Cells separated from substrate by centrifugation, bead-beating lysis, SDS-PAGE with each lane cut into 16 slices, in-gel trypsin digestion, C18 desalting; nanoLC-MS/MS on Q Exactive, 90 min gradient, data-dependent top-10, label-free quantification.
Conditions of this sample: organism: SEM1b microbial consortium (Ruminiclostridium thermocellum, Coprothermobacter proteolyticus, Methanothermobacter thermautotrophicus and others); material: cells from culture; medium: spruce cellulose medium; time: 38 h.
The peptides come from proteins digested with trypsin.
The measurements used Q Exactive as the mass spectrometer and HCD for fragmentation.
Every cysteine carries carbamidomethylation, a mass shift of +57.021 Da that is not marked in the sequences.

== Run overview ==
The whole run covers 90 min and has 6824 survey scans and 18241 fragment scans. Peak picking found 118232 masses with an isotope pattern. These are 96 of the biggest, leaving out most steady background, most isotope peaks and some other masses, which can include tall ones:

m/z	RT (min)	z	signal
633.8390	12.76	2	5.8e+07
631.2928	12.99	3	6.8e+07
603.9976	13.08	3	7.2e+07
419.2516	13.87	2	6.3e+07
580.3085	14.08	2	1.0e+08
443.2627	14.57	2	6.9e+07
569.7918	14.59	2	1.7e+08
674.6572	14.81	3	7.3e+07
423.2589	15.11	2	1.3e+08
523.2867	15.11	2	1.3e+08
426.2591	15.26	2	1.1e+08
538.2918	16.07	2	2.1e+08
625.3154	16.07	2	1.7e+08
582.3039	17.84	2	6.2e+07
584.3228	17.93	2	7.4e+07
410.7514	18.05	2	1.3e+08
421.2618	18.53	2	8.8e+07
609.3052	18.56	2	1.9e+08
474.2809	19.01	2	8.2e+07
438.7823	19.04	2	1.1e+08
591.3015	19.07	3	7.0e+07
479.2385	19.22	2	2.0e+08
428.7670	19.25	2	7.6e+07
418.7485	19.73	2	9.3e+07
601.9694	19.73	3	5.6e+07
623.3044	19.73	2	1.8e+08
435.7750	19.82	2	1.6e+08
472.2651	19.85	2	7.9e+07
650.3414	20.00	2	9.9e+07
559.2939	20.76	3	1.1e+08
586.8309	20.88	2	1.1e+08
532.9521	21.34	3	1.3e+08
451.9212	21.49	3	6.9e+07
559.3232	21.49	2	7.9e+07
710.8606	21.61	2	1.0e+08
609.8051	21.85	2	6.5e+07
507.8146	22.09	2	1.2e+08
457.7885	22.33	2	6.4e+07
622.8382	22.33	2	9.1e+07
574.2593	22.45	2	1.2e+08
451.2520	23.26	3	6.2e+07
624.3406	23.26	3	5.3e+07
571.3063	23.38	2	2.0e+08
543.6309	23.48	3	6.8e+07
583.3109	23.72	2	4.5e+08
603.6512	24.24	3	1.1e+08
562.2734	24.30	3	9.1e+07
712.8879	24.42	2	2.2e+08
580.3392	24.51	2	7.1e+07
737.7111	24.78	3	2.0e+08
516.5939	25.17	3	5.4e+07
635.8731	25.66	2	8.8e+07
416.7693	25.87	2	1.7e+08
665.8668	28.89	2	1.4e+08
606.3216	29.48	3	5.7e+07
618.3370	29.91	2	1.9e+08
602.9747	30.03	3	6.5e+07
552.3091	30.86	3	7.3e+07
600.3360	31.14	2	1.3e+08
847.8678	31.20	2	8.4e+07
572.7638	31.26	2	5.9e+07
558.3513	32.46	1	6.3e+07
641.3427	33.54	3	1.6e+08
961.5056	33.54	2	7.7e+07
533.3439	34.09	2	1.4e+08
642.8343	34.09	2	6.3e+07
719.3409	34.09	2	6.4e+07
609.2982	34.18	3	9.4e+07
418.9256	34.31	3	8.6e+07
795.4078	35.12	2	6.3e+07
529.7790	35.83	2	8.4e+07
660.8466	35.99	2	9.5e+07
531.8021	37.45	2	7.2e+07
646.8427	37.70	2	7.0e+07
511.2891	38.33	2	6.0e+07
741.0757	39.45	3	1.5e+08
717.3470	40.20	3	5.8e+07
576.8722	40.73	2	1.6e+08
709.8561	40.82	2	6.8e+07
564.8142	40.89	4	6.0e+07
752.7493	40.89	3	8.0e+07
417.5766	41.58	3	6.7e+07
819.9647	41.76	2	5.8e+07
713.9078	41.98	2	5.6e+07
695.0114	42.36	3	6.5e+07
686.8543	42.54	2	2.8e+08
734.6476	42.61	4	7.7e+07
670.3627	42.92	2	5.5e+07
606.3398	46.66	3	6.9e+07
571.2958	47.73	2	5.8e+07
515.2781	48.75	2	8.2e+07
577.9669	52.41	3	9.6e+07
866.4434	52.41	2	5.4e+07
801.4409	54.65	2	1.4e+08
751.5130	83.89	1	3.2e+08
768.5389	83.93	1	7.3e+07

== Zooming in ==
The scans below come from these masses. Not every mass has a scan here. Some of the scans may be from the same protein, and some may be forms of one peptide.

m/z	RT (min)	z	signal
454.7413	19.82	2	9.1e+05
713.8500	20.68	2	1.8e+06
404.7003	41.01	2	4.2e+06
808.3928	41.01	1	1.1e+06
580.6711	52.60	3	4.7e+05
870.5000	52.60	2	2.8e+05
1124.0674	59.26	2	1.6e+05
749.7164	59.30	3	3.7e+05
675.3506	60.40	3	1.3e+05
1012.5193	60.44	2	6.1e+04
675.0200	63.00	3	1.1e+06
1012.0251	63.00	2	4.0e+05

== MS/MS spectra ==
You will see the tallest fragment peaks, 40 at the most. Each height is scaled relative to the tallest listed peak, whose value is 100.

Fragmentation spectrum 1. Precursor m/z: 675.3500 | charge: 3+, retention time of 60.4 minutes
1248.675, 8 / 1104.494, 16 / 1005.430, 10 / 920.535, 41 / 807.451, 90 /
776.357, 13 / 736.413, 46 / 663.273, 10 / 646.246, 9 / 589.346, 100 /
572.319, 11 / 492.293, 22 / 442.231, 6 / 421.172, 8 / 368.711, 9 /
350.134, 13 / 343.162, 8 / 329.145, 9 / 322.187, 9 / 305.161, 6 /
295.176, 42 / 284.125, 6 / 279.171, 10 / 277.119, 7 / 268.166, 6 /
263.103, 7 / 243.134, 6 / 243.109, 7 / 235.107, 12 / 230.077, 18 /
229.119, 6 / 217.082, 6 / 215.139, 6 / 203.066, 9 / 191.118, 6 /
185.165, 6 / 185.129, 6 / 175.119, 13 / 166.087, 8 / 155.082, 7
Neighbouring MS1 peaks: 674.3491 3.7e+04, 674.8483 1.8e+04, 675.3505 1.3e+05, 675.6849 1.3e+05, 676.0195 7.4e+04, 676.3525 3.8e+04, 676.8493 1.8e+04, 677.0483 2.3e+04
Peak annotations: 175.119 -> y1 +R, 322.187 -> y2 +F, 492.293 -> y4 +GI, 589.346 -> y5 +P, 295.176 -> y5++, 736.413 -> y6 +F, 368.711 -> y6++, 807.451 -> y7 +A, 920.535 -> y8 +L, 1248.675 -> y11 +N[Deamidated]NV, 203.066 -> b2 +SD, 350.134 -> b3 +F, 421.172 -> b4 +A, 663.273 -> b6 +NQ, 776.357 -> b7 +I, 1005.430 -> b9 +N[Deamidated]N, 1104.494 -> b10 +V, 305.161 -> y2-NH3, 572.319 -> y5-NH3, 646.246 -> b6-NH3, 155.082 -> PG internal, 185.129 -> LA internal, 229.119 -> IN[Deamidated] internal, 230.077 -> N[Deamidated]N internal, 235.107 -> DF-CO internal, 243.109 -> NQ internal, 263.103 -> DF internal, 268.166 -> PGI internal, 329.145 -> N[Deamidated]NV internal, 343.162 -> IN[Deamidated]N internal, 442.231 -> IN[Deamidated]NV internal
Peptide call: SDFANQIN[Deamidated]NVLAFPGIFR
Confidence in the match: 50%
Not ruled out: SDFANQINN[Deamidated]VLAFPGIFR (confidence 45%)
Source protein: NAD-dependent malic enzyme (Cst_c27250, L7VN81, Thermoclostridium stercorarium)

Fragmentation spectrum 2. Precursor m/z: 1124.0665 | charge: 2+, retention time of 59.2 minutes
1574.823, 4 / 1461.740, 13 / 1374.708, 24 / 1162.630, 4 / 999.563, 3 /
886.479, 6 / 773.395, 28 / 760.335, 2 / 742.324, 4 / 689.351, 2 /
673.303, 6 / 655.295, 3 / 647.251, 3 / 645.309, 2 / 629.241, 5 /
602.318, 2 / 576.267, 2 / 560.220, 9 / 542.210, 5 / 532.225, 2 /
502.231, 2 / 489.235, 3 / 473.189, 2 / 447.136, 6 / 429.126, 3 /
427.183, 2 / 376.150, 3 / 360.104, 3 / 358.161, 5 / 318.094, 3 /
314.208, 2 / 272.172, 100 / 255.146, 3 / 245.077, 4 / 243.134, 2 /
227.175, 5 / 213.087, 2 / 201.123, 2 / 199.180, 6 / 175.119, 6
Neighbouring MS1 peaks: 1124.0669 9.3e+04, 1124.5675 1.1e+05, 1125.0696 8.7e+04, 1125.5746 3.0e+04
Peak annotations: 175.119 -> y1 +R, 272.172 -> y2 +P, 773.395 -> y7, 886.479 -> y8 +I, 999.563 -> y9 +I, 1162.630 -> y10 +Y, 1374.708 -> y12 +PD, 1461.740 -> y13 +S, 1574.823 -> y14 +L, 673.303 -> b6, 255.146 -> y2-NH3, 655.295 -> b6-H2O, 645.309 -> a6, 199.180 -> II-CO internal, 201.123 -> LS internal, 213.087 -> PD internal, 227.175 -> II internal, 243.134 -> EL internal, 245.077 -> DE internal, 376.150 -> PDY internal, 489.235 -> PDYI internal, 502.231 -> PAAFD internal, 602.318 -> PDYII internal
Peptide call: LVSDEELSPDYIIPAAFDPR
Confidence in the match: 90%
Source protein: NAD-dependent malic enzyme (Cst_c27250, L7VN81, Thermoclostridium stercorarium)

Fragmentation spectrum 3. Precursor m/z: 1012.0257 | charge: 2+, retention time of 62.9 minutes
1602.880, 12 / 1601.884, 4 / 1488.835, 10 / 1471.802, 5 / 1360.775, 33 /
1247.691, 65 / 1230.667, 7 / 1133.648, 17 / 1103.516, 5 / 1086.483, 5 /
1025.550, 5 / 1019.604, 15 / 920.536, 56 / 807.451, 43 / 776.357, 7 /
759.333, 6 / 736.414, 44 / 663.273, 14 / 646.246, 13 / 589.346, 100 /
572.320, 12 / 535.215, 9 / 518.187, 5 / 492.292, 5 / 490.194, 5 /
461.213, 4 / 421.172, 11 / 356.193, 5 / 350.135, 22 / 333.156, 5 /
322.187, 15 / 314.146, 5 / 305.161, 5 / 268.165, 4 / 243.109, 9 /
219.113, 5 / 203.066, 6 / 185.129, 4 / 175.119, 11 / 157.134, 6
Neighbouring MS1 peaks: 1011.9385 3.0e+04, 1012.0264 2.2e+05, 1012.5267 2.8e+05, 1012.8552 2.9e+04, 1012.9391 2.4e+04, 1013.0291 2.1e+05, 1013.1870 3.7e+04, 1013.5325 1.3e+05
Peak annotations: 175.119 -> y1 +R, 322.187 -> y2 +F, 492.292 -> y4 +GI, 589.346 -> y5 +P, 736.414 -> y6 +F, 807.451 -> y7 +A, 920.536 -> y8 +L, 1019.604 -> y9 +V, 1133.648 -> y10 +N, 1247.691 -> y11 +N, 1360.775 -> y12 +I, 1488.835 -> y13 +Q, 1602.880 -> y14 +N, 203.066 -> b2 +SD, 350.135 -> b3 +F, 421.172 -> b4 +A, 535.215 -> b5 +N, 663.273 -> b6 +Q, 776.357 -> b7 +I, 1103.516 -> b10 +NNV, 305.161 -> y2-NH3, 572.320 -> y5-NH3, 1230.667 -> y11-NH3, 1471.802 -> y13-NH3, 518.187 -> b5-NH3, 646.246 -> b6-NH3, 759.333 -> b7-NH3, 1086.483 -> b10-NH3, 157.134 -> LA-CO internal, 185.129 -> LA internal, 219.113 -> FA internal, 243.109 -> NQ internal, 268.165 -> PGI internal, 314.146 -> ANQ internal, 333.156 -> FAN internal, 356.193 -> NQI internal, 461.213 -> FANQ internal
Peptide call: SDFANQINNVLAFPGIFR
Confidence in the match: 99%
Source protein: NAD-dependent malic enzyme (Cst_c27250, L7VN81, Thermoclostridium stercorarium)

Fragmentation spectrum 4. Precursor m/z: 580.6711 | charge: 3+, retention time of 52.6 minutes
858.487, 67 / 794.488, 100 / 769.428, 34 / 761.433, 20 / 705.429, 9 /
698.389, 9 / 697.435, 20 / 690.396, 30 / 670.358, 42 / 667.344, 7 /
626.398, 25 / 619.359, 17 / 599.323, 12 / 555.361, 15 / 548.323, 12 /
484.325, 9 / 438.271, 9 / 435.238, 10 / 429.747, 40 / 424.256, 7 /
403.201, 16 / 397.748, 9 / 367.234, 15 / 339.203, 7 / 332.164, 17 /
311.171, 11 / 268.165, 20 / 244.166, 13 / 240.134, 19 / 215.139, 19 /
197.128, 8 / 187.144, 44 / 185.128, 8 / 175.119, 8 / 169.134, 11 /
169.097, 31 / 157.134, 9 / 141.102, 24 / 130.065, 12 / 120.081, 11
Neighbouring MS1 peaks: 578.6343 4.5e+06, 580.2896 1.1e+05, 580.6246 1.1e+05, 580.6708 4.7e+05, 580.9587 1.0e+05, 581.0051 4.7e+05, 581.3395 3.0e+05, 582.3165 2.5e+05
Peak annotations: 175.119 -> y1 +R, 435.238 -> y3 +LM[Oxidation], 548.323 -> y4 +L, 619.359 -> y5 +A, 690.396 -> y6 +A, 761.433 -> y7 +A, 858.487 -> y8 +P, 429.747 -> y8++, 185.128 -> b2 +AL, 332.164 -> b3 +M[Oxidation], 403.201 -> b4 +A, 599.323 -> b6 +PV, 670.358 -> b7 +A, 769.428 -> b8 +V, 484.325 -> y4-CH4SO, 555.361 -> y5-CH4SO, 626.398 -> y6-CH4SO, 697.435 -> y7-CH4SO, 794.488 -> y8-CH4SO, 397.748 -> y8-CH4SO++, 268.165 -> b3-CH4SO, 339.203 -> b4-CH4SO, 705.429 -> b8-CH4SO, 157.134 -> a2, 141.102 -> AP-CO internal, 169.097 -> AP internal, 169.134 -> PV-CO internal, 197.128 -> PV internal, 240.134 -> PAA internal, 311.171 -> PAAA internal, 367.234 -> PVAV internal, 424.256 -> PAAAL internal
Peptide call: ALM[Oxidation]APVAVLPAAALLM[Oxidation]R
Confidence in the match: 99%
Source protein: PTS system, N-acetylglucosamine-specific IIBC subunit (TEPIRE1_1877, F4LX73, Tepidanaerobacter acetatoxydans)

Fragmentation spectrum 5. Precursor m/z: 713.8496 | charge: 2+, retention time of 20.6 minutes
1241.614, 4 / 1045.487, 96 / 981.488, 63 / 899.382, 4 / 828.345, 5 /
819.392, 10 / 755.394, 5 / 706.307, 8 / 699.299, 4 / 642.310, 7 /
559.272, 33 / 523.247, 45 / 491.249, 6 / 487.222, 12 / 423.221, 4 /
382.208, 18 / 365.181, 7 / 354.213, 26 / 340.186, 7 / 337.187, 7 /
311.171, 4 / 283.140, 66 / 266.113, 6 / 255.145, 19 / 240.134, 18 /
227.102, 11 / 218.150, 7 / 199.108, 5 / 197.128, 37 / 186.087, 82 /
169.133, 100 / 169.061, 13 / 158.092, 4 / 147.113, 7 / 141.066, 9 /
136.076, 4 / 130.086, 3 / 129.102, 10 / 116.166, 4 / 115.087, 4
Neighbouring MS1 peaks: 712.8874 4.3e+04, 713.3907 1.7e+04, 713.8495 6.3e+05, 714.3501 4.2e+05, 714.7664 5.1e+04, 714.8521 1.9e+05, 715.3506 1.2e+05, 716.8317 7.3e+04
Peak annotations: 147.113 -> y1 +K, 218.150 -> y2 +A, 559.272 -> y5 +PDE, 706.307 -> y6 +M[Oxidation], 819.392 -> y7 +I, 1045.487 -> y9 +PE, 523.247 -> y9++, 1241.614 -> y11 +PV, 186.087 -> b2 +AN, 283.140 -> b3 +P, 382.208 -> b4 +V, 129.102 -> y1-H2O, 130.086 -> y1-NH3, 642.310 -> y6-CH4SO, 755.394 -> y7-CH4SO, 981.488 -> y9-CH4SO, 491.249 -> y9-CH4SO++, 169.061 -> b2-NH3, 266.113 -> b3-NH3, 365.181 -> b4-NH3, 158.092 -> a2, 255.145 -> a3, 354.213 -> a4, 169.133 -> PV-CO internal, 197.128 -> PV internal, 199.108 -> PE-CO internal, 227.102 -> PE internal, 311.171 -> NPV internal, 340.186 -> PEI internal, 423.221 -> PVPE internal, 487.222 -> PEIM[Oxidation] internal, 699.299 -> PEIM[Oxidation]PD internal
Peptide call: ANPVPEIM[Oxidation]PDEAK
Confidence in the match: 99%
Source protein: NAD-dependent malic enzyme (Cst_c27250, L7VN81, Thermoclostridium stercorarium)

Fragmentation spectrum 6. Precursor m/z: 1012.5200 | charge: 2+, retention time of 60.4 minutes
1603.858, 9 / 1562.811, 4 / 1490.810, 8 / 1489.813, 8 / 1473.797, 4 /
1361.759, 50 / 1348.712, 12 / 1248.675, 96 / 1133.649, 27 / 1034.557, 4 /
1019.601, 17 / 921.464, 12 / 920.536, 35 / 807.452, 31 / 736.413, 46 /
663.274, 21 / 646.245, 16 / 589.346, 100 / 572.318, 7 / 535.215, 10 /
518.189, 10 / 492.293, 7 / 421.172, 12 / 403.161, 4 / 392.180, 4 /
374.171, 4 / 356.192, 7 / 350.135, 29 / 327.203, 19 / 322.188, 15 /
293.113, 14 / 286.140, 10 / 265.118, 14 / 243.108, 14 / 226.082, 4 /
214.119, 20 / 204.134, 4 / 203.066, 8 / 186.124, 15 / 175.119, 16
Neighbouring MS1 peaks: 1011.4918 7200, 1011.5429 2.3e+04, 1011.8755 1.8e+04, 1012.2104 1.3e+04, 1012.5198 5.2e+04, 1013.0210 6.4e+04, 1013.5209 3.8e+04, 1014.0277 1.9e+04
Compared with scan 3, the neutral mass is about 0.99 Da heavier. Shared peaks include that scan's y2, y4, y5, y6, y7, y8, y9 and y10. Moved by the same mass: that scan's y11 to 1248.675, y12 to 1361.759, y13 to 1489.813, y14 to 1603.858.
Peak annotations: 175.119 -> y1 +R, 322.188 -> y2 +F, 492.293 -> y4 +GI, 589.346 -> y5 +P, 736.413 -> y6 +F, 807.452 -> y7 +A, 920.536 -> y8 +L, 1019.601 -> y9 +V, 1133.649 -> y10 +N, 1248.675 -> y11 +N[Deamidated], 1361.759 -> y12 +I, 1489.813 -> y13 +Q, 1603.858 -> y14 +N, 203.066 -> b2 +SD, 350.135 -> b3 +F, 421.172 -> b4 +A, 535.215 -> b5 +N, 663.274 -> b6 +Q, 572.318 -> y5-NH3, 403.161 -> b4-H2O, 518.189 -> b5-NH3, 646.245 -> b6-NH3, 186.124 -> NV-CO internal, 214.119 -> NV internal, 243.108 -> NQ internal, 327.203 -> NVL internal, 356.192 -> NQI internal, 1490.810 -> y13 isotope
Peptide call: SDFANQIN[Deamidated]NVLAFPGIFR
Confidence in the match: 98%
Source protein: NAD-dependent malic enzyme (Cst_c27250, L7VN81, Thermoclostridium stercorarium)

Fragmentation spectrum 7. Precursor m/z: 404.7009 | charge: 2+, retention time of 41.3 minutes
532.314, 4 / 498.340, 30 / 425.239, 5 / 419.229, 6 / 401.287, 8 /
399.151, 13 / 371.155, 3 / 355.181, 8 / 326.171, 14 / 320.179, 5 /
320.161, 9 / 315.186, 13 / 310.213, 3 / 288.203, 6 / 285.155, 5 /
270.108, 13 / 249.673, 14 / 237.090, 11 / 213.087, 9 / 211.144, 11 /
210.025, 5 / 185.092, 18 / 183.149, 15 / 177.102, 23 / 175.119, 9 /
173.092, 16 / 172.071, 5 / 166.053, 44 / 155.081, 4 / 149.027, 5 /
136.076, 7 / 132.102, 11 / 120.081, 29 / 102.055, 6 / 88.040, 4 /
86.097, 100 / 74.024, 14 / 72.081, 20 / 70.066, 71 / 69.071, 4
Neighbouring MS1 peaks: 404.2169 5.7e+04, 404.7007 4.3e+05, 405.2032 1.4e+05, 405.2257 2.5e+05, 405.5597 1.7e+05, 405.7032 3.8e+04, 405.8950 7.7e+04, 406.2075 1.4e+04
Peak annotations: 166.053 -> y1 +M[Oxidation], 237.090 -> y2 +A, 213.087 -> b2 +DP, 326.171 -> b3 +I, 425.239 -> b4 +V, 102.055 -> y1-CH4SO, 173.092 -> y2-CH4SO, 320.161 -> y3-CH4SO, 419.229 -> y4-CH4SO, 532.314 -> y5-CH4SO, 88.040 -> a1, 185.092 -> a2, 183.149 -> PI-CO internal, 211.144 -> PI internal, 310.213 -> PIV internal, 70.066 -> immonium P, 72.081 -> immonium V, 86.097 -> immonium L/I, 120.081 -> immonium F
Peptide call: DPIVFAM[Oxidation]
Confidence in the match: 98%
Source protein: NAD-dependent malic enzyme (Cst_c27250, L7VN81, Thermoclostridium stercorarium)

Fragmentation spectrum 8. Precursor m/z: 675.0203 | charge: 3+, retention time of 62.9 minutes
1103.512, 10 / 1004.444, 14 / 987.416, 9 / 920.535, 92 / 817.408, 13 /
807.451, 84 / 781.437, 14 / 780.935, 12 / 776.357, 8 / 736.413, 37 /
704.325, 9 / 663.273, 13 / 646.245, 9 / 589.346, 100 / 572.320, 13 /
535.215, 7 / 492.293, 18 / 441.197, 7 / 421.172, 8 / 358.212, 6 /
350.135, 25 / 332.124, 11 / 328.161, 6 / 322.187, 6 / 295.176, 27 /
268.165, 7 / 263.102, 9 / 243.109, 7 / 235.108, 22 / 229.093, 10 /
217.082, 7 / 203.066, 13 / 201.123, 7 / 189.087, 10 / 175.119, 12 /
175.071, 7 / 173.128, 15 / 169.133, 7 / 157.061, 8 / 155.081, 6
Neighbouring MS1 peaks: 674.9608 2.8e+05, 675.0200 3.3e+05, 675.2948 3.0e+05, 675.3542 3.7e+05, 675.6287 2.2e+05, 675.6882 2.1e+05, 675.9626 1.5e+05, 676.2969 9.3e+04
The same neutral mass as scan 3, in a different charge state and at about the same time. Recurring here: scan 3's b10, y1, y2, y4, y5, y6, y7 and y8.
Peak annotations: 175.119 -> y1 +R, 322.187 -> y2 +F, 492.293 -> y4 +GI, 589.346 -> y5 +P, 295.176 -> y5++, 736.413 -> y6 +F, 807.451 -> y7 +A, 920.535 -> y8 +L, 203.066 -> b2 +SD, 350.135 -> b3 +F, 421.172 -> b4 +A, 535.215 -> b5 +N, 663.273 -> b6 +Q, 776.357 -> b7 +I, 1004.444 -> b9 +NN, 1103.512 -> b10 +V, 572.320 -> y5-NH3, 332.124 -> b3-H2O, 646.245 -> b6-NH3, 987.416 -> b9-NH3, 175.071 -> a2, 155.081 -> PG internal, 229.093 -> NN internal, 235.108 -> DF-CO internal, 243.109 -> NQ internal, 263.102 -> DF internal, 268.165 -> PGI internal, 328.161 -> NNV internal
Peptide call: SDFANQINNVLAFPGIFR
Confidence in the match: 99%
Source protein: NAD-dependent malic enzyme (Cst_c27250, L7VN81, Thermoclostridium stercorarium)

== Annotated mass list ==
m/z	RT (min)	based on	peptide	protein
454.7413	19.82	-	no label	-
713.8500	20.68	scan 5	ANPVPEIM[Oxidation]PDEAK	NAD-dependent malic enzyme (L7VN81)
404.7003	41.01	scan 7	DPIVFAM[Oxidation]	NAD-dependent malic enzyme (L7VN81)
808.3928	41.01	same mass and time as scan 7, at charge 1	DPIVFAM[Oxidation]	NAD-dependent malic enzyme (L7VN81)
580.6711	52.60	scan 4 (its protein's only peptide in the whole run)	ALM[Oxidation]APVAVLPAAALLM[Oxidation]R	PTS system, N-acetylglucosamine-specific IIBC subunit (F4LX73) (rests on one peptide)
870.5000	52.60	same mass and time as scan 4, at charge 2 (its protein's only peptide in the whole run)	ALM[Oxidation]APVAVLPAAALLM[Oxidation]R	PTS system, N-acetylglucosamine-specific IIBC subunit (F4LX73) (rests on one peptide)
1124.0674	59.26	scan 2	LVSDEELSPDYIIPAAFDPR	NAD-dependent malic enzyme (L7VN81)
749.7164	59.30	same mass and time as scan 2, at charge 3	LVSDEELSPDYIIPAAFDPR	NAD-dependent malic enzyme (L7VN81)
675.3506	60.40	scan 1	SDFANQIN[Deamidated]NVLAFPGIFR (site uncertain)	NAD-dependent malic enzyme (L7VN81)
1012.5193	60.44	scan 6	SDFANQIN[Deamidated]NVLAFPGIFR	NAD-dependent malic enzyme (L7VN81)
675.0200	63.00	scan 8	SDFANQINNVLAFPGIFR	NAD-dependent malic enzyme (L7VN81)
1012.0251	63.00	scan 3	SDFANQINNVLAFPGIFR	NAD-dependent malic enzyme (L7VN81)

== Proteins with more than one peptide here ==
- Scans 1, 2, 3, 5, 6, 7 and 8: 4 peptides of NAD-dependent malic enzyme (Cst_c27250, L7VN81, Thermoclostridium stercorarium). These scans cover residues 277-296, 308-325 and 350-369 of its 390 residues.